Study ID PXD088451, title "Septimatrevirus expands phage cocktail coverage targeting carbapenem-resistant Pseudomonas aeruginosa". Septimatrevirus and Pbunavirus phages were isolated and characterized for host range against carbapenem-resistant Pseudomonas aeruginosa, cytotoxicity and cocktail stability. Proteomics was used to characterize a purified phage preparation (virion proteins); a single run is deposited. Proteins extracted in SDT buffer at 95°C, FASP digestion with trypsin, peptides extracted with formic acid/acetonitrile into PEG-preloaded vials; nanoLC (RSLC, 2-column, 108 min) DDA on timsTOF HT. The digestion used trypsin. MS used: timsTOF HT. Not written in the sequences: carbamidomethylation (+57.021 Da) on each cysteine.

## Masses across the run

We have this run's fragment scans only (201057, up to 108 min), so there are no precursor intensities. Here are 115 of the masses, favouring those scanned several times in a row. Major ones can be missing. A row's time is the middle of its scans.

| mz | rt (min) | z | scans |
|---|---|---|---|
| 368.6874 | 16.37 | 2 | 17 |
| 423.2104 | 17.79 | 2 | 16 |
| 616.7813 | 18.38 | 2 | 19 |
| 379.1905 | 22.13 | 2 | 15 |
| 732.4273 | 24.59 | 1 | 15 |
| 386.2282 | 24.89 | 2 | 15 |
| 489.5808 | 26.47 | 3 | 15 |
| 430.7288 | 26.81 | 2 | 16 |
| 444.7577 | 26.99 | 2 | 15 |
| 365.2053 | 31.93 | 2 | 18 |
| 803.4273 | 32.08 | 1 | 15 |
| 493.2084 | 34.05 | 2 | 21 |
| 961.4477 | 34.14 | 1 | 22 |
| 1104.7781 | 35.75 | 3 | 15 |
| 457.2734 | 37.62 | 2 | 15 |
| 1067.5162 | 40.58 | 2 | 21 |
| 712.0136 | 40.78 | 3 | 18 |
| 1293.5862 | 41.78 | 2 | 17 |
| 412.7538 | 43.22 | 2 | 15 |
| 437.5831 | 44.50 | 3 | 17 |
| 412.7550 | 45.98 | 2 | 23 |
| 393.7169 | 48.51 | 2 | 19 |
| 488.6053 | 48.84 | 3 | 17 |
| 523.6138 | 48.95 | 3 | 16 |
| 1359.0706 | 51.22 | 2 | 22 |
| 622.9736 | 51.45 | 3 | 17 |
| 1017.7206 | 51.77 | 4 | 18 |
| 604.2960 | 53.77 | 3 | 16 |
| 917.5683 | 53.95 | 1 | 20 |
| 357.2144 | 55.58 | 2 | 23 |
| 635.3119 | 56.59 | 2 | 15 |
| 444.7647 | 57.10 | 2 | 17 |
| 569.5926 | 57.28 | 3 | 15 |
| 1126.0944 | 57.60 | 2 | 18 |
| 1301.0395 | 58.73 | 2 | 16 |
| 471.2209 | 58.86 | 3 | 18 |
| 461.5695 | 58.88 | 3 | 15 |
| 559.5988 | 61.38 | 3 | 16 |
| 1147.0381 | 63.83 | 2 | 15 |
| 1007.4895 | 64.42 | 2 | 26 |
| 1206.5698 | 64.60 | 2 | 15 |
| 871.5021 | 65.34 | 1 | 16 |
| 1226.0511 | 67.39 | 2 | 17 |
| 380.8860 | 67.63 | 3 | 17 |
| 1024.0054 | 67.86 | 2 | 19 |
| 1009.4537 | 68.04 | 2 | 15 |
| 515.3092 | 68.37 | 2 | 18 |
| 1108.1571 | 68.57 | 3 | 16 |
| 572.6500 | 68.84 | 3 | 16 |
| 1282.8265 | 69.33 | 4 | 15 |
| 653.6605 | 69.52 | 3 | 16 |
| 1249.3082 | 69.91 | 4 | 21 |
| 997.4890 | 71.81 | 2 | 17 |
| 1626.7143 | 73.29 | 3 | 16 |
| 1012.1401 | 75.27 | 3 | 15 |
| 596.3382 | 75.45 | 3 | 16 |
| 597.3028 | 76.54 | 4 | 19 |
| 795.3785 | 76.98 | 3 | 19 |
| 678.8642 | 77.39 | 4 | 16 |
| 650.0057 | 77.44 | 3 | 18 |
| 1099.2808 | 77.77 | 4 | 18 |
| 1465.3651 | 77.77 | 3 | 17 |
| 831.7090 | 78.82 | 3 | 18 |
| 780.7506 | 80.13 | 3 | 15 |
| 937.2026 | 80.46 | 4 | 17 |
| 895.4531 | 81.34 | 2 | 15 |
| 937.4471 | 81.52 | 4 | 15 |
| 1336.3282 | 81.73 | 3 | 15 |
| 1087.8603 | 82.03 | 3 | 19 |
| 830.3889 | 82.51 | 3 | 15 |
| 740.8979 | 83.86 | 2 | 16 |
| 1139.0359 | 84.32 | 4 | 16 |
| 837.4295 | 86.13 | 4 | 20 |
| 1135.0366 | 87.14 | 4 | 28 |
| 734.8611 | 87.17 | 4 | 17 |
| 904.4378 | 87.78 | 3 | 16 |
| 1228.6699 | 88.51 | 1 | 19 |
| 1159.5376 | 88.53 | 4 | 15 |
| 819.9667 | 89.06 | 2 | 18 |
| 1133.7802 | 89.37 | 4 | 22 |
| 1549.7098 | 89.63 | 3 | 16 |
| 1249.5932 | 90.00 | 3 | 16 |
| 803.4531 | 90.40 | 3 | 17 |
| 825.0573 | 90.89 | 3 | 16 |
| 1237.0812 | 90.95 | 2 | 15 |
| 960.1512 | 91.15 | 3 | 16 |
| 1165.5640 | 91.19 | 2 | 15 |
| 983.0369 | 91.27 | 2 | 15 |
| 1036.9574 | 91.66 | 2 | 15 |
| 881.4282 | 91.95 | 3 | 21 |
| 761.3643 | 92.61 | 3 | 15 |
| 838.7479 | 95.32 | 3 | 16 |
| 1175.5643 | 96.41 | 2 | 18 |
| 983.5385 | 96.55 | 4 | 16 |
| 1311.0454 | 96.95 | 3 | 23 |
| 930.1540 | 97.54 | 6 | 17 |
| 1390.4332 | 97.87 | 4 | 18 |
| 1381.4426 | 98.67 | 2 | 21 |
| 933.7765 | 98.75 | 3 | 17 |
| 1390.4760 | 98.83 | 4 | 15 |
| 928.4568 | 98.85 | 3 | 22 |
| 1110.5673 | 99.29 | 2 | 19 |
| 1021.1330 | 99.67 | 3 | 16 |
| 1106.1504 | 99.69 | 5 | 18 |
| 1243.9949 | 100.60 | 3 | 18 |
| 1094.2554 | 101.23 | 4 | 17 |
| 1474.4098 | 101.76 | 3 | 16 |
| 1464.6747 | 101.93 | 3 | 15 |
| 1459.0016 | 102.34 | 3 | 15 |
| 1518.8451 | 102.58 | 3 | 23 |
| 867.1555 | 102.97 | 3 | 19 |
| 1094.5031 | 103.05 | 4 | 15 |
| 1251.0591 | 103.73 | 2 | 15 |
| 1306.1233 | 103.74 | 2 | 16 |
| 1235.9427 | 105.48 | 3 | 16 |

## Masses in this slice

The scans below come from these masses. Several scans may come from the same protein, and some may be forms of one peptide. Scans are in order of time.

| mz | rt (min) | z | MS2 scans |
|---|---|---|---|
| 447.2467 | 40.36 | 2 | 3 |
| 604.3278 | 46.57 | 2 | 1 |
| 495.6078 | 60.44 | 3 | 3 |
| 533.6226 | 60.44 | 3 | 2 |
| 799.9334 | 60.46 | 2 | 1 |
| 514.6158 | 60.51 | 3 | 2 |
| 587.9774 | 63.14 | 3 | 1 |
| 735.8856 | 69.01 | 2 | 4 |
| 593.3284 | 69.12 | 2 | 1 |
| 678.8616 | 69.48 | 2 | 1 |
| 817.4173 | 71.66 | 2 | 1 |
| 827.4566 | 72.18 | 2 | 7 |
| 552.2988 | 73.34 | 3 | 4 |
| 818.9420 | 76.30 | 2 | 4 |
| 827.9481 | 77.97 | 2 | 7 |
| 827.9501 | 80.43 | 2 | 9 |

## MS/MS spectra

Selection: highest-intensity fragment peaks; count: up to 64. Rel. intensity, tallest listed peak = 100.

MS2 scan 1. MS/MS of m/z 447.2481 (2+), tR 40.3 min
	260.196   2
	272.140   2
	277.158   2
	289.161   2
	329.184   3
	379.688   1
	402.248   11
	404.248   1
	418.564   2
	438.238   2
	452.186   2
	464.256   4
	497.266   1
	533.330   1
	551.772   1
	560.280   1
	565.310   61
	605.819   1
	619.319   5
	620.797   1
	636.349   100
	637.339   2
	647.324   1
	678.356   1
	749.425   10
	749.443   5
Likeliest peptide: GSIAYINR
Estimated probability: 0.99
Also possible: none in contention
Protein: Uncharacterized protein (A0A6M4B741, Pseudomonas phage Epa15)
Identified fragments:
289.161	y2
402.248	y3
565.310	y4
636.349	y5
749.425	y6
329.184	b4
272.140	y2-NH3
619.319	y5-NH3
438.238	precursor-H2O 2+

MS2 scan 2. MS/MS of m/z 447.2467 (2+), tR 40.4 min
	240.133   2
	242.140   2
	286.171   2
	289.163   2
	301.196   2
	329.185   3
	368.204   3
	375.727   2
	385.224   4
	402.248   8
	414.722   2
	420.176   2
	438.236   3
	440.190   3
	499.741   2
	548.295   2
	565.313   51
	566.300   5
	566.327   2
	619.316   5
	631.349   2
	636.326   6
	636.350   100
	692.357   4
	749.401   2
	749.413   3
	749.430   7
Same precursor as scan 1 and at about the same time. Shared peaks include that scan's b4, y2, y3, y4, y5 and y6.
Likeliest peptide: GSIAYINR
Estimated probability: 0.99
Also possible: none in contention
Protein: Uncharacterized protein (A0A6M4B741, Pseudomonas phage Epa15)
Identified fragments:
289.163	y2
402.248	y3
565.313	y4
636.350	y5
749.430	y6
329.185	b4
385.224	y3-NH3
240.133	b3-H2O

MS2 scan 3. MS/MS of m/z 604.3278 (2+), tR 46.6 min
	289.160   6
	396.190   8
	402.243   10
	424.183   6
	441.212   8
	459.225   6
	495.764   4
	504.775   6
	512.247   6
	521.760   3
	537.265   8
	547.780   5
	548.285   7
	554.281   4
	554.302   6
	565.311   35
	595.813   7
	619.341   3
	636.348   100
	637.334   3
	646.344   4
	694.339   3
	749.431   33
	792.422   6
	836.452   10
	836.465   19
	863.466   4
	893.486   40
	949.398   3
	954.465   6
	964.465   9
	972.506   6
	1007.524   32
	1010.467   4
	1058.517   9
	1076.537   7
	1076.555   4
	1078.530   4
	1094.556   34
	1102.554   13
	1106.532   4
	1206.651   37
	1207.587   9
Compared with scan 1, the neutral mass is about 314.16 Da heavier. The peaks in common include scan 1's y2, y3, y4, y5 and y6.
Likeliest peptide: ISNGSIAYINR
Estimated probability: 0.99
Also possible: none in contention
Protein: Uncharacterized protein (A0A6M4B741, Pseudomonas phage Epa15)
Identified fragments:
289.160	y2
402.243	y3
565.311	y4
636.348	y5
749.431	y6
836.465	y7
893.486	y8
1007.524	y9
1094.556	y10
547.780	y10 2+
459.225	b5
548.285	y4-NH3
1076.555	y10-H2O
441.212	b5-H2O
554.302	b6-H2O
595.813	precursor-NH3 2+

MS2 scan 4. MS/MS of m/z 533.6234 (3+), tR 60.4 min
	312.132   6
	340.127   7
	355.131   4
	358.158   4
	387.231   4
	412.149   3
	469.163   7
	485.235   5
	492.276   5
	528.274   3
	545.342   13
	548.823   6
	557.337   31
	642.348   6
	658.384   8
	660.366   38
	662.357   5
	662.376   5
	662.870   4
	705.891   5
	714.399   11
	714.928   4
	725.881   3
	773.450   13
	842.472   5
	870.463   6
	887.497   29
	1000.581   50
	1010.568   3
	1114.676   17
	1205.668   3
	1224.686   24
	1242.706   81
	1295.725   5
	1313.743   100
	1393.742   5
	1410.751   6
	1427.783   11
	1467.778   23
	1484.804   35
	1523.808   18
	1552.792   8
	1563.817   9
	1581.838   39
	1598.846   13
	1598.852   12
Likeliest peptide: GGGNAEILNLDEIRK
Estimated probability: 0.99
Also possible: none in contention
Protein: Uncharacterized protein (A0A6M4B741, Pseudomonas phage Epa15)
Identified fragments:
545.342	y4
660.366	y5
773.450	y6
387.231	y6 2+
887.497	y7
1000.581	y8
557.337	y9 2+
1242.706	y10
1313.743	y11
1427.783	y12
714.399	y12 2+
1484.804	y13
642.348	y5-H2O
870.463	y7-NH3
492.276	y8-NH3 2+
548.823	y9-NH3 2+
1224.686	y10-H2O
1295.725	y11-H2O
1410.751	y12-NH3
705.891	y12-NH3 2+
1467.778	y13-NH3
1523.808	y14-H2O
340.127	b5-NH3
469.163	b6-NH3
1598.852	precursor

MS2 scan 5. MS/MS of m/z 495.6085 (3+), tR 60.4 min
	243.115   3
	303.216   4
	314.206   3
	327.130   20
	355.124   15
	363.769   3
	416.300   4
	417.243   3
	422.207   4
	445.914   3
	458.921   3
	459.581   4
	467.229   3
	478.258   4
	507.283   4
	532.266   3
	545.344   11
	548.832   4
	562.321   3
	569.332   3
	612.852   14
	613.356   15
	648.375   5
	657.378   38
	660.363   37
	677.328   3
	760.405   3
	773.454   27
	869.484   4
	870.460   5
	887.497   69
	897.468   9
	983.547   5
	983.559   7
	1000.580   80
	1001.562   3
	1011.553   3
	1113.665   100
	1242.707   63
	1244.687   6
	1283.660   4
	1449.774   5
Relative to scan 4, this peptide measures about 114.04 Da lighter. Shared peaks include that scan's y4, y5, y6, y7, y8 and y10. Shifted by that mass, divided by the ion's charge: scan 4's y12 2+ to 657.378 (y11 2+ here).
Likeliest peptide: GNAEILNLDEIRK
Estimated probability: 0.99
Also possible: none in contention
Protein: Uncharacterized protein (A0A6M4B741, Pseudomonas phage Epa15)
Identified fragments:
303.216	y2
416.300	y3
545.344	y4
660.363	y5
773.454	y6
887.497	y7
1000.580	y8
1113.665	y9
1242.707	y10
657.378	y11 2+
869.484	y7-H2O
870.460	y7-NH3
983.547	y8-NH3
612.852	y10-H2O 2+
648.375	y11-H2O 2+
355.124	b4-NH3
467.229	b5-H2O
613.356	y10-H2O 2+ isotope

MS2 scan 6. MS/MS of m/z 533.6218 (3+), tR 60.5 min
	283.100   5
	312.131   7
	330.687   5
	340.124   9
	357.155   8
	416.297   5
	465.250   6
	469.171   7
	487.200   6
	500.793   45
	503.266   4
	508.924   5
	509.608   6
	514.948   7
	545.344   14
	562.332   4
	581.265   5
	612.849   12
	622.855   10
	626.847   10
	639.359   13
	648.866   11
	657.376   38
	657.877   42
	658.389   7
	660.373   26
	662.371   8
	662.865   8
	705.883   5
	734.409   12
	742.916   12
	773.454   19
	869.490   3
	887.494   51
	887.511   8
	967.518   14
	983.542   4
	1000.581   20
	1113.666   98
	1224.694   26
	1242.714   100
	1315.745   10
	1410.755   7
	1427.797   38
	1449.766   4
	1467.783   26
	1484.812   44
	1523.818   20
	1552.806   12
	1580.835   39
The same precursor as scan 4 and at about the same time. Recurring here: scan 4's y4, y5, y6, y7, y8, y10, y12 and y13.
Likeliest peptide: GGGNAEILNLDEIRK
Estimated probability: 0.99
Also possible: none in contention
Protein: Uncharacterized protein (A0A6M4B741, Pseudomonas phage Epa15)
Identified fragments:
416.297	y3
545.344	y4
660.373	y5
330.687	y5 2+
773.454	y6
887.494	y7
1000.581	y8
500.793	y8 2+
1113.666	y9
1242.714	y10
657.376	y11 2+
1427.797	y12
1484.812	y13
742.916	y13 2+
357.155	b5
869.490	y7-H2O
983.542	y8-NH3
1224.694	y10-H2O
612.849	y10-H2O 2+
648.866	y11-NH3 2+
1410.755	y12-NH3
705.883	y12-NH3 2+
1467.783	y13-NH3
1523.818	y14-H2O
340.124	b5-NH3
469.171	b6-NH3
581.265	b7-H2O
657.877	y11 2+ isotope

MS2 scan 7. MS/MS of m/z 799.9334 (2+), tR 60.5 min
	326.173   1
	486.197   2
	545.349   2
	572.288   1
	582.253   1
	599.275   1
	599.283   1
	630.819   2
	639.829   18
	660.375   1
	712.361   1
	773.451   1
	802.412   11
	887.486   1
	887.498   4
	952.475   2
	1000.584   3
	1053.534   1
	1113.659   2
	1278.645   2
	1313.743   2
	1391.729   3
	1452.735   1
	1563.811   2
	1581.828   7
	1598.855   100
Same neutral mass as scan 4, at another charge and at about the same time. The peaks in common include that scan's y4, y5, y6, y7, y8 and y11.
Likeliest peptide: GGGNAEILNLDEIRK
Estimated probability: 0.90
Also possible: none in contention
Protein: Uncharacterized protein (A0A6M4B741, Pseudomonas phage Epa15)
Identified fragments:
545.349	y4
660.375	y5
773.451	y6
887.498	y7
1000.584	y8
1113.659	y9
1313.743	y11
486.197	b6
599.275	b7
712.361	b8
1452.735	b14
582.253	b7-NH3
1278.645	b13-H2O
1598.855	precursor

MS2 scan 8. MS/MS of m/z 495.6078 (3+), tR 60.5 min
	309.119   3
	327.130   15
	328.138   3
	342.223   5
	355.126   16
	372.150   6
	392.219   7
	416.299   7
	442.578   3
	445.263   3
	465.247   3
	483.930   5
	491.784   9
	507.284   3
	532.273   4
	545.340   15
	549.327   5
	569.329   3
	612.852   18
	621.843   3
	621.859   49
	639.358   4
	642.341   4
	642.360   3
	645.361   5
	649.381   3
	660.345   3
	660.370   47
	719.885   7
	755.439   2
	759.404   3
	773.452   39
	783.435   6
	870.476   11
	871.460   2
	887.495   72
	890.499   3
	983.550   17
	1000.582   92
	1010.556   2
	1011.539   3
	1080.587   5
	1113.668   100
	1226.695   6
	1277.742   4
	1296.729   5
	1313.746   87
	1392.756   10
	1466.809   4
The same precursor as scan 5 and at about the same time. Recurring here: scan 5's y3, y4, y5, y6, y7, y8 and y9.
Likeliest peptide: GNAEILNLDEIRK
Estimated probability: 0.99
Also possible: none in contention
Protein: Uncharacterized protein (A0A6M4B741, Pseudomonas phage Epa15)
Identified fragments:
416.299	y3
545.340	y4
660.370	y5
773.452	y6
887.495	y7
1000.582	y8
1113.668	y9
621.859	y10 2+
1313.746	y11
372.150	b4
642.360	y5-H2O
755.439	y6-H2O
870.476	y7-NH3
983.550	y8-NH3
491.784	y8-H2O 2+
612.852	y10-H2O 2+
1296.729	y11-NH3
355.126	b4-NH3

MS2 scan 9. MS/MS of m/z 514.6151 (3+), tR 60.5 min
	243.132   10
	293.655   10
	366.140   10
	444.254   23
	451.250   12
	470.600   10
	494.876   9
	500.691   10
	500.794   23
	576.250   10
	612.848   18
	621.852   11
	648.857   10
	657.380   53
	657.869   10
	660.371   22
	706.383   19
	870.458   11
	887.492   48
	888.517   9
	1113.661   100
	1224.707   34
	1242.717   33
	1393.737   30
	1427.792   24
Against scan 5, this peptide measures about 57.02 Da heavier. Recurring here: scan 5's y5, y7, y9, y10 and y11 2+.
Likeliest peptide: GGNAEILNLDEIRK
Estimated probability: 0.99
Also possible: none in contention
Protein: Uncharacterized protein (A0A6M4B741, Pseudomonas phage Epa15)
Identified fragments:
660.371	y5
887.492	y7
444.254	y7 2+
500.794	y8 2+
1113.661	y9
1242.717	y10
621.852	y10 2+
657.380	y11 2+
1427.792	y12
870.458	y7-NH3
1224.707	y10-H2O
612.848	y10-H2O 2+
648.857	y11-NH3 2+

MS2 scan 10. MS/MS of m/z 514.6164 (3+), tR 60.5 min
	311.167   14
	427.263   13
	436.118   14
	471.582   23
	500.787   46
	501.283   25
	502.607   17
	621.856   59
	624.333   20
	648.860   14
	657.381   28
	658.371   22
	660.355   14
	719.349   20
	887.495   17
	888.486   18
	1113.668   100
The same precursor as scan 9 and at about the same time. The peaks in common include scan 9's y5, y7, y8 2+, y9, y10 2+ and y11 2+.
Likeliest peptide: GGNAEILNLDEIRK
Estimated probability: 0.90
Also possible: none in contention
Protein: Uncharacterized protein (A0A6M4B741, Pseudomonas phage Epa15)
Identified fragments:
660.355	y5
887.495	y7
500.787	y8 2+
1113.668	y9
621.856	y10 2+
657.381	y11 2+
648.860	y11-NH3 2+

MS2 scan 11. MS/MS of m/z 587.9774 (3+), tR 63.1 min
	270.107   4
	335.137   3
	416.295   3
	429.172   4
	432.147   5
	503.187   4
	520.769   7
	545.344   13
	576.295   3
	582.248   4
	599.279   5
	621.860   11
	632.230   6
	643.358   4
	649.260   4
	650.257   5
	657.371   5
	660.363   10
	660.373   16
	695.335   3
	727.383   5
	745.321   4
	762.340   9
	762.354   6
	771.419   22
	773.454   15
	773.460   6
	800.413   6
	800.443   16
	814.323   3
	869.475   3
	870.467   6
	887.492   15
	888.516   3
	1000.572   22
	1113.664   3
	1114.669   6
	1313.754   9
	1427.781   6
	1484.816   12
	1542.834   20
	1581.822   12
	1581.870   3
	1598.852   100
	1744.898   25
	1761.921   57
Against scan 7, the neutral mass is about 163.06 Da heavier. Recurring here: that scan's y4, y5, y6, y7, y8, y9 and y11. Moved by the same mass: scan 7's b6 to 649.260 (b7 here), b7 to 762.340 (b8 here).
Likeliest peptide: YGGGNAEILNLDEIRK
Estimated probability: 0.99
Also possible: none in contention
Protein: Uncharacterized protein (A0A6M4B741, Pseudomonas phage Epa15)
Identified fragments:
416.295	y3
545.344	y4
660.363	y5
773.454	y6
887.492	y7
1000.572	y8
1113.664	y9
621.860	y10 2+
1313.754	y11
657.371	y11 2+
1427.781	y12
1484.816	y13
771.419	y14 2+
1598.852	y15
335.137	b4
649.260	b7
762.340	b8
869.475	y7-H2O
870.467	y7-NH3
1581.822	y15-NH3
432.147	b5-NH3
503.187	b6-NH3
632.230	b7-NH3
745.321	b8-NH3
1761.921	precursor

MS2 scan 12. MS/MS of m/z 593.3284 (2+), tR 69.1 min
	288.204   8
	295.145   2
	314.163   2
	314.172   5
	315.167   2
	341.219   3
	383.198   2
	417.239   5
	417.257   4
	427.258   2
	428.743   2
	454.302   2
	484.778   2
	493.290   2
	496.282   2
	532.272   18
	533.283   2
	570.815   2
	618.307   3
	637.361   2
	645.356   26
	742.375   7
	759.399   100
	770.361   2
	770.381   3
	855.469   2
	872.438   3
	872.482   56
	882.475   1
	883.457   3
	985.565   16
Likeliest peptide: AEILNLDEIR
Estimated probability: 0.99
Also possible: none in contention
Protein: Uncharacterized protein (A0A6M4B741, Pseudomonas phage Epa15)
Identified fragments:
288.204	y2
417.239	y3
532.272	y4
645.356	y5
759.399	y6
872.482	y7
985.565	y8
493.290	y8 2+
314.172	b3
427.258	b4
742.375	y6-NH3
484.778	y8-NH3 2+
637.361	b6-NH3
341.219	internal-ILN
454.302	internal-ILNL

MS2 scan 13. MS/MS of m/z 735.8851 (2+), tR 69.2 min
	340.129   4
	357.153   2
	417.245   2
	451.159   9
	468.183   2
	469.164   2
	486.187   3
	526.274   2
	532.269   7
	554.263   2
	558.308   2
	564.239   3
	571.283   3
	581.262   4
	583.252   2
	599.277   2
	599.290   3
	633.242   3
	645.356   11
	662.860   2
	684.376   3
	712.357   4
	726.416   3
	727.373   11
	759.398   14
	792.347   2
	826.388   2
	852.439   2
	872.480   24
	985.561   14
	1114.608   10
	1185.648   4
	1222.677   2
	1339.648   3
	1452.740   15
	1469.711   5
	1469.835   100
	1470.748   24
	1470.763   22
Compared with scan 6, the neutral mass is about 128.09 Da lighter. The peaks in common include scan 6's b5. Shifted by that mass: that scan's y4 to 417.245 (y3 here), y6 to 645.356 (y5 here), y7 to 759.398 (y6 here), y8 to 872.480 (y7 here), y9 to 985.561 (y8 here).
Likeliest peptide: GGGNAEILNLDEIR
Estimated probability: 0.99
Also possible: none in contention
Protein: Uncharacterized protein (A0A6M4B741, Pseudomonas phage Epa15)
Identified fragments:
417.245	y3
532.269	y4
645.356	y5
759.398	y6
872.480	y7
985.561	y8
1114.608	y9
1185.648	y10
357.153	b5
486.187	b6
599.277	b7
712.357	b8
340.129	b5-NH3
468.183	b6-H2O
469.164	b6-NH3
581.262	b7-H2O
571.283	a7
727.373	precursor-NH3 2+
1470.748	precursor

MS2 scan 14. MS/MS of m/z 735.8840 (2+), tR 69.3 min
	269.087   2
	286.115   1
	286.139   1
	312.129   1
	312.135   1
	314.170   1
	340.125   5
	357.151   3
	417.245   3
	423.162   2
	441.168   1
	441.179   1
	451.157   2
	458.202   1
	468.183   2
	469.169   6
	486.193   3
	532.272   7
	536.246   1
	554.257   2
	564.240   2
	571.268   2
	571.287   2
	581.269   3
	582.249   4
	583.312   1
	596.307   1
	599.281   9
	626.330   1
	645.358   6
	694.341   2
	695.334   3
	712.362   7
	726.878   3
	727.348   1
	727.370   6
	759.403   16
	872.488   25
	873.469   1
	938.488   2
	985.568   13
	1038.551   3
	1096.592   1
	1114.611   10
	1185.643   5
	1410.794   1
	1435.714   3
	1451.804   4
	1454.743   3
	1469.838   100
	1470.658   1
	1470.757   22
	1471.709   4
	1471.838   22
The same precursor as scan 13 and at about the same time. The peaks in common include that scan's y3, y4, y5, y6, y7, y8, y9 and y10.
Likeliest peptide: GGGNAEILNLDEIR
Estimated probability: 0.99
Also possible: none in contention
Protein: Uncharacterized protein (A0A6M4B741, Pseudomonas phage Epa15)
Identified fragments:
417.245	y3
532.272	y4
645.358	y5
759.403	y6
872.488	y7
985.568	y8
1114.611	y9
1185.643	y10
286.115	b4
357.151	b5
486.193	b6
599.281	b7
712.362	b8
1096.592	y9-H2O
269.087	b4-NH3
340.125	b5-NH3
468.183	b6-H2O
469.169	b6-NH3
581.269	b7-H2O
582.249	b7-NH3
695.334	b8-NH3
458.202	a6
571.287	a7
726.878	precursor-H2O 2+
727.370	precursor-NH3 2+
1470.757	precursor
314.170	internal-AEI

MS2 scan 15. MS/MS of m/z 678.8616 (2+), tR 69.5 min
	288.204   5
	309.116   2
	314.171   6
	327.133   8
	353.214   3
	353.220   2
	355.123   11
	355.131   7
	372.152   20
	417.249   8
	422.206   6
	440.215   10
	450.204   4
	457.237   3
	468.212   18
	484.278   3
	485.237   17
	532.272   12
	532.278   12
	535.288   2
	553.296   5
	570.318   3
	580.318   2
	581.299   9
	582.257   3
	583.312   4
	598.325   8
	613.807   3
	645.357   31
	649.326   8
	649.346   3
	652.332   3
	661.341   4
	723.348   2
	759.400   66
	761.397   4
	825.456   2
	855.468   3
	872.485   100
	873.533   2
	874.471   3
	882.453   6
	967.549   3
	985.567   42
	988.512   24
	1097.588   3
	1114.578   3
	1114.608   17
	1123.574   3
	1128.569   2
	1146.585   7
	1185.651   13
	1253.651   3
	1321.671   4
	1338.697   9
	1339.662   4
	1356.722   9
Relative to scan 14, the neutral mass is about 114.04 Da lighter. Recurring here: that scan's y3, y4, y5, y6, y7, y8, y9 and y10. Moved by the same mass: that scan's b6 to 372.152 (b4 here), b7 to 485.237 (b5 here), b8 to 598.325 (b6 here).
Likeliest peptide: GNAEILNLDEIR
Estimated probability: 0.99
Also possible: none in contention
Protein: Uncharacterized protein (A0A6M4B741, Pseudomonas phage Epa15)
Identified fragments:
288.204	y2
417.249	y3
532.272	y4
645.357	y5
759.400	y6
872.485	y7
985.567	y8
1114.608	y9
1185.651	y10
372.152	b4
485.237	b5
598.325	b6
825.456	b8
855.468	y7-NH3
967.549	y8-H2O
484.278	y8-H2O 2+
1097.588	y9-NH3
355.123	b4-NH3
468.212	b5-NH3
580.318	b6-H2O
581.299	b6-NH3
1356.722	precursor
314.171	internal-AEI

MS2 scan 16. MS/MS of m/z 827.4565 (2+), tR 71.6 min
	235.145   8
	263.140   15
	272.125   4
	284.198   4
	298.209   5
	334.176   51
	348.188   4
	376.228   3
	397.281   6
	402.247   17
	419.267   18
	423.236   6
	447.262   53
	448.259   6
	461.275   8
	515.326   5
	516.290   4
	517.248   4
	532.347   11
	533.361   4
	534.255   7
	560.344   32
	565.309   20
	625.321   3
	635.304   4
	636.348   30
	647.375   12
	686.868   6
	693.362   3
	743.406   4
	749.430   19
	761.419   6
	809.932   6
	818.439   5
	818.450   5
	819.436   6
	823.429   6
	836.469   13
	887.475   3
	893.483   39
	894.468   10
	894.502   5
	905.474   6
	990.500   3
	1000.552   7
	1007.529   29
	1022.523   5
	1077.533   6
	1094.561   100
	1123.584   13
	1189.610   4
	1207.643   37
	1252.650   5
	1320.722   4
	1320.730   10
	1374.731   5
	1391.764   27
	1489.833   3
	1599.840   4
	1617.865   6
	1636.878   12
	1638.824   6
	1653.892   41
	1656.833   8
Compared with scan 3, the neutral mass is about 446.26 Da heavier. Recurring here: scan 3's y3, y4, y5, y6, y7, y8, y9 and y10. Shifted by that mass: scan 3's b5 to 905.474 (b9 here).
Likeliest peptide: YVALISNGSIAYINR
Estimated probability: 0.99
Also possible: none in contention
Protein: Uncharacterized protein (A0A6M4B741, Pseudomonas phage Epa15)
Identified fragments:
402.247	y3
565.309	y4
636.348	y5
749.430	y6
836.469	y7
893.483	y8
1007.529	y9
1094.561	y10
1207.643	y11
1320.730	y12
1391.764	y13
263.140	b2
334.176	b3
447.262	b4
560.344	b5
647.375	b6
761.419	b7
818.439	b8
905.474	b9
1252.650	b12
819.436	y7-NH3
990.500	y9-NH3
1077.533	y10-NH3
1374.731	y13-NH3
743.406	b7-H2O
1000.552	b10-H2O
235.145	a2
419.267	a4
532.347	a5
818.450	precursor-H2O 2+
1653.892	precursor
284.198	internal-VAL
397.281	internal-VALI
461.275	internal-IAYI

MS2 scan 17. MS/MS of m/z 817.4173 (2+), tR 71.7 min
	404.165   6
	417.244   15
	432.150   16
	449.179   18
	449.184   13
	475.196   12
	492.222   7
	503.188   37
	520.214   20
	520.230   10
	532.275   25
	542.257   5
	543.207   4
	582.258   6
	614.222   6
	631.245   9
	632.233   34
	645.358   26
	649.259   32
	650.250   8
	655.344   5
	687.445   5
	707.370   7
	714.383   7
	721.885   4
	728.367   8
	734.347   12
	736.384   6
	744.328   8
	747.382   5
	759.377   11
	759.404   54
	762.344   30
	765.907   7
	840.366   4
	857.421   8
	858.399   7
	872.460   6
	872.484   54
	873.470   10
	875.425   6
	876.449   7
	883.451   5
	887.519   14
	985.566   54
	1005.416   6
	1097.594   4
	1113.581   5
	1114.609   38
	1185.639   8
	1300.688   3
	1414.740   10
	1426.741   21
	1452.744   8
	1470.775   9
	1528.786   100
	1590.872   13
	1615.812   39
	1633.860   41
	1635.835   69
Against scan 11, this peptide measures about 128.09 Da lighter. Recurring here: that scan's b7 and b8. Shifted by that mass: scan 11's y4 to 417.244 (y3 here), y5 to 532.275 (y4 here), y6 to 645.358 (y5 here), y7 to 759.404 (y6 here), y8 to 872.484 (y7 here).
Likeliest peptide: YGGGNAEILNLDEIR
Estimated probability: 0.99
Also possible: none in contention
Protein: Uncharacterized protein (A0A6M4B741, Pseudomonas phage Epa15)
Identified fragments:
417.244	y3
532.275	y4
645.358	y5
759.404	y6
872.484	y7
985.566	y8
1114.609	y9
1185.639	y10
707.370	y13 2+
1470.775	y14
449.179	b5
520.214	b6
649.259	b7
762.344	b8
875.425	b9
1097.594	y9-NH3
1452.744	y14-H2O
432.150	b5-NH3
503.188	b6-NH3
631.245	b7-H2O
632.233	b7-NH3
744.328	b8-H2O
857.421	b9-H2O
858.399	b9-NH3
492.222	a6
734.347	a8

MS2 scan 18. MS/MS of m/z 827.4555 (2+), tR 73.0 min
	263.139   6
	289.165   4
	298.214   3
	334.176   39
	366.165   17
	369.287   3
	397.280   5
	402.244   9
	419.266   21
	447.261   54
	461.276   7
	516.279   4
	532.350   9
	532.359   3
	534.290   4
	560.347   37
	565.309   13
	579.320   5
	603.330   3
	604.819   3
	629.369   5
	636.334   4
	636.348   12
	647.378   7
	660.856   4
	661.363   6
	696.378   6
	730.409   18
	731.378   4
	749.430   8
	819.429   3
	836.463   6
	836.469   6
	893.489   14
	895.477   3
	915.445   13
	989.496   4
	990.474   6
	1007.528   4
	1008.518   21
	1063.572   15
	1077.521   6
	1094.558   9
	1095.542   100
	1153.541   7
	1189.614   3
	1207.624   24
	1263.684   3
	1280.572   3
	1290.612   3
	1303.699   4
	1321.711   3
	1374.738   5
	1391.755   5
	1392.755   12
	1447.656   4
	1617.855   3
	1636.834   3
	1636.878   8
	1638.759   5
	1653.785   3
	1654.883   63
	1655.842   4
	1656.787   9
Same precursor as scan 16. Shared peaks include that scan's y5, y6, y7, y8, y9, y10, y11 and y13.
Likeliest peptide: YVALISNGSIAYINR
Estimated probability: 0.99
Also possible: none in contention
Protein: Uncharacterized protein (A0A6M4B741, Pseudomonas phage Epa15)
Identified fragments:
289.165	y2
402.244	y3
565.309	y4
636.348	y5
749.430	y6
836.463	y7
893.489	y8
1007.528	y9
1094.558	y10
1207.624	y11
660.856	y12 2+
1391.755	y13
696.378	y13 2+
263.139	b2
334.176	b3
447.261	b4
560.347	b5
647.378	b6
819.429	y7-NH3
1077.521	y10-NH3
1189.614	y11-H2O
1303.699	y12-NH3
1374.738	y13-NH3
629.369	b6-H2O
419.266	a4
532.350	a5
298.214	internal-ALI
397.280	internal-VALI
461.276	internal-IAYI

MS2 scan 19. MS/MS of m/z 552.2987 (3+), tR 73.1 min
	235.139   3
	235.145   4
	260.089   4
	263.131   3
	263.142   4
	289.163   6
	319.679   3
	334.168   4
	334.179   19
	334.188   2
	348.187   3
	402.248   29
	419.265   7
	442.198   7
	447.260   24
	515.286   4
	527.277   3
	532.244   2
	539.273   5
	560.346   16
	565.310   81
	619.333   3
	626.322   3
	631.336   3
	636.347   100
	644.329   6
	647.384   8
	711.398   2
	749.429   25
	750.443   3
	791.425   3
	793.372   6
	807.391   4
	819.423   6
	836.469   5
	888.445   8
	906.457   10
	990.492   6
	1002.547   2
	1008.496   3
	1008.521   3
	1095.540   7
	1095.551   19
Relative to scan 16, the neutral mass is about 0.98 Da heavier. The peaks in common include that scan's b4, b5, b6, y3, y4, y5, y6 and y7. Moved by the same mass: that scan's b8 to 819.423, b9 to 906.457, y9 to 1008.521, y10 to 1095.540.
Likeliest peptide: YVALISN[Deamidated]GSIAYINR
Estimated probability: 0.95
Also possible: none in contention
Protein: Uncharacterized protein (A0A6M4B741, Pseudomonas phage Epa15)
Identified fragments:
289.163	y2
402.248	y3
565.310	y4
636.347	y5
749.429	y6
836.469	y7
1008.521	y9
1095.540	y10
263.142	b2
334.179	b3
447.260	b4
560.346	b5
647.384	b6
819.423	b8
906.457	b9
990.492	y9-H2O
539.273	y10-H2O 2+
888.445	b9-H2O
235.145	a2
419.265	a4
260.089	internal-SN[Deamidated]G

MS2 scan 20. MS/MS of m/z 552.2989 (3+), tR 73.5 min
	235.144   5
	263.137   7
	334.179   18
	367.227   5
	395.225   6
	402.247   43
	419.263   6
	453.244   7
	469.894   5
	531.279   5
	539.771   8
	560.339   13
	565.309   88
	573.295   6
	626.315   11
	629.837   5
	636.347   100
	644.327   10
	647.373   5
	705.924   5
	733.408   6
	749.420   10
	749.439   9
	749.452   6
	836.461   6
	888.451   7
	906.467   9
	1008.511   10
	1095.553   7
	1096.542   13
The same precursor as scan 19 and at about the same time. The peaks in common include that scan's b9, y3, y4, y5, y6, y7, y9 and y10.
Likeliest peptide: YVALISN[Deamidated]GSIAYINR
Estimated probability: 0.95
Also possible: none in contention
Protein: Uncharacterized protein (A0A6M4B741, Pseudomonas phage Epa15)
Identified fragments:
402.247	y3
565.309	y4
636.347	y5
749.439	y6
836.461	y7
1008.511	y9
1095.553	y10
263.137	b2
334.179	b3
560.339	b5
647.373	b6
906.467	b9
539.771	y10-NH3 2+
888.451	b9-H2O
235.144	a2

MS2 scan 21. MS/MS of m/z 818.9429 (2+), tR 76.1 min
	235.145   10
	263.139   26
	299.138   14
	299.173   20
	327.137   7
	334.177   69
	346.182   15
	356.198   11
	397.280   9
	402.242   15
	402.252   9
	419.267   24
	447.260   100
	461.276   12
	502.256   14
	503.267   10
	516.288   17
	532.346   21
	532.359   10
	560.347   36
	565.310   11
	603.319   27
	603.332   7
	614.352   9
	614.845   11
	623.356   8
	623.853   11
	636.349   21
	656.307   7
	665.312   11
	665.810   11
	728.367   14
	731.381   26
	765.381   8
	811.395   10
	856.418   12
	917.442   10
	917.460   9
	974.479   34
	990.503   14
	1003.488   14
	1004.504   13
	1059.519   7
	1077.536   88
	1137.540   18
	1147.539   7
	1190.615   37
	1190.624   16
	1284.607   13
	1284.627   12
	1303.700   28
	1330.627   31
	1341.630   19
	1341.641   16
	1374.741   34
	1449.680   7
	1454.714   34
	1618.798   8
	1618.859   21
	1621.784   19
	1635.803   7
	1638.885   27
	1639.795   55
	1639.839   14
Compared with scan 18, this peptide measures about 17.03 Da lighter. The peaks in common include scan 18's b2, b3, b4, b5, y3, y4 and y5. Moved by the same mass: scan 18's y9 to 990.503, y10 to 1077.536, y11 to 1190.615, y13 to 1374.741.
Likeliest peptide: YVALISN[Ammonia-loss]GSIAYINR
Estimated probability: 0.70
Also possible: none in contention
Protein: Uncharacterized protein (A0A6M4B741, Pseudomonas phage Epa15), if the peptide is right
Identified fragments:
402.242	y3
565.310	y4
636.349	y5
990.503	y9
1077.536	y10
1190.615	y11
1303.700	y12
1374.741	y13
263.139	b2
334.177	b3
447.260	b4
560.347	b5
1059.519	y10-H2O
235.145	a2
419.267	a4
397.280	internal-VALI
461.276	internal-IAYI

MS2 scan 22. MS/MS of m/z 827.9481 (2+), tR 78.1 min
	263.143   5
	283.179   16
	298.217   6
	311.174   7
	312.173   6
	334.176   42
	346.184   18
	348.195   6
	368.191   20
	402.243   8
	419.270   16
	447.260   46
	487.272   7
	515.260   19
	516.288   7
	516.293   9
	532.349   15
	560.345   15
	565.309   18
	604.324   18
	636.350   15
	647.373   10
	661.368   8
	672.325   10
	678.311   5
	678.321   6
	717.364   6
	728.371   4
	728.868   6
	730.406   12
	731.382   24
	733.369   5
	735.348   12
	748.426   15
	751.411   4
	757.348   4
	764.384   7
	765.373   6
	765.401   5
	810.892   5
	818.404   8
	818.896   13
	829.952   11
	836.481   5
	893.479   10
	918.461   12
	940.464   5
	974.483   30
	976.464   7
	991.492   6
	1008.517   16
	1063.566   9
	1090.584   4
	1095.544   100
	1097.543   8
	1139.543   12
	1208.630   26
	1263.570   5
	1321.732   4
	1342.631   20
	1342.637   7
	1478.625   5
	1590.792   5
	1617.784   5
Same neutral mass as scan 20, in a different charge state, but 5 min later. Recurring here: that scan's b3, b5, b6, y3, y4, y5, y9 and y10.
Likeliest peptide: YVALISN[Deamidated]GSIAYINR
Estimated probability: 0.98
Also possible: none in contention
Protein: Uncharacterized protein (A0A6M4B741, Pseudomonas phage Epa15)
Identified fragments:
402.243	y3
565.309	y4
636.350	y5
893.479	y8
1008.517	y9
1095.544	y10
1208.630	y11
1321.732	y12
661.368	y12 2+
263.143	b2
334.176	b3
447.260	b4
560.345	b5
647.373	b6
1090.584	b11
991.492	y9-NH3
532.349	a5

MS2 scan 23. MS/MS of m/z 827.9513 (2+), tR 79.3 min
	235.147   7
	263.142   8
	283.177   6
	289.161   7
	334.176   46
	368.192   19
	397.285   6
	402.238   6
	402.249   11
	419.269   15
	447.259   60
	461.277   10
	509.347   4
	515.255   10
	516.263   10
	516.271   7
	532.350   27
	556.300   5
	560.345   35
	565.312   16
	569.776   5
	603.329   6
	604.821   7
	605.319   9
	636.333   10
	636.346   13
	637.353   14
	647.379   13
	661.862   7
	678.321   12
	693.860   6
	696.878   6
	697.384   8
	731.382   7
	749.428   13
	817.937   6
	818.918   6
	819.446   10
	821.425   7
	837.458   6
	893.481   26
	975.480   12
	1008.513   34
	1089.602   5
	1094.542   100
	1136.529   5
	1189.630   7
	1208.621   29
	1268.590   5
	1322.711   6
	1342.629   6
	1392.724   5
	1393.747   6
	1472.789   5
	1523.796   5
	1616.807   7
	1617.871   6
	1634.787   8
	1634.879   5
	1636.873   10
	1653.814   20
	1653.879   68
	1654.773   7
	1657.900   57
Same precursor as scan 22. The peaks in common include that scan's b5, b6, y3, y4, y5, y8, y9 and y11.
Likeliest peptide: YVALISN[Deamidated]GSIAYINR
Estimated probability: 0.98
Also possible: none in contention
Protein: Uncharacterized protein (A0A6M4B741, Pseudomonas phage Epa15)
Identified fragments:
289.161	y2
402.249	y3
565.312	y4
636.346	y5
749.428	y6
893.481	y8
1008.513	y9
1208.621	y11
604.821	y11 2+
1392.724	y13
696.878	y13 2+
263.142	b2
334.176	b3
447.259	b4
560.345	b5
647.379	b6
235.147	a2
532.350	a5
819.446	precursor-NH3 2+
461.277	internal-IAYI
605.319	y11 2+ isotope
697.384	y13 2+ isotope

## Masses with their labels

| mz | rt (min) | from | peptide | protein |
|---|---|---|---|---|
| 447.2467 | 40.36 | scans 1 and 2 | GSIAYINR | Uncharacterized protein (A0A6M4B741) |
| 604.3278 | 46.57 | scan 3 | ISNGSIAYINR | Uncharacterized protein (A0A6M4B741) |
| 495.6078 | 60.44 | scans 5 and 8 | GNAEILNLDEIRK | Uncharacterized protein (A0A6M4B741) |
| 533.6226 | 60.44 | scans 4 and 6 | GGGNAEILNLDEIRK | Uncharacterized protein (A0A6M4B741) |
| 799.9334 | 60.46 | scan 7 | GGGNAEILNLDEIRK | Uncharacterized protein (A0A6M4B741) |
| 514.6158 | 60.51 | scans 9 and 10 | GGNAEILNLDEIRK | Uncharacterized protein (A0A6M4B741) |
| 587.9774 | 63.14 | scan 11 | YGGGNAEILNLDEIRK | Uncharacterized protein (A0A6M4B741) |
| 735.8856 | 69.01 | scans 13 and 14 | GGGNAEILNLDEIR | Uncharacterized protein (A0A6M4B741) |
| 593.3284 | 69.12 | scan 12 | AEILNLDEIR | Uncharacterized protein (A0A6M4B741) |
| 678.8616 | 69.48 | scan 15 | GNAEILNLDEIR | Uncharacterized protein (A0A6M4B741) |
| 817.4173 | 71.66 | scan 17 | YGGGNAEILNLDEIR | Uncharacterized protein (A0A6M4B741) |
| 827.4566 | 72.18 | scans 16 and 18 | YVALISNGSIAYINR | Uncharacterized protein (A0A6M4B741) |
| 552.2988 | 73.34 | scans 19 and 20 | YVALISN[Deamidated]GSIAYINR | Uncharacterized protein (A0A6M4B741) |
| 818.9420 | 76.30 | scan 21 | YVALISN[Ammonia-loss]GSIAYINR (uncertain) | Uncharacterized protein (A0A6M4B741), if the peptide is right |
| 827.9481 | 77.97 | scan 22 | YVALISN[Deamidated]GSIAYINR | Uncharacterized protein (A0A6M4B741) |
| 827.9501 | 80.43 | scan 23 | YVALISN[Deamidated]GSIAYINR | Uncharacterized protein (A0A6M4B741) |

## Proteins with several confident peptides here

- Scans 1, 2, 3, 4, 5, 6, 7, 8, 9, 10, 11, 12, 13, 14, 15, 16, 17, 18, 19, 20, 22 and 23: 11 peptides of Uncharacterized protein (A0A6M4B741, Pseudomonas phage Epa15). These scans cover residues 113-128 and 134-148 of its 504 residues. Scan 21 may belong here too.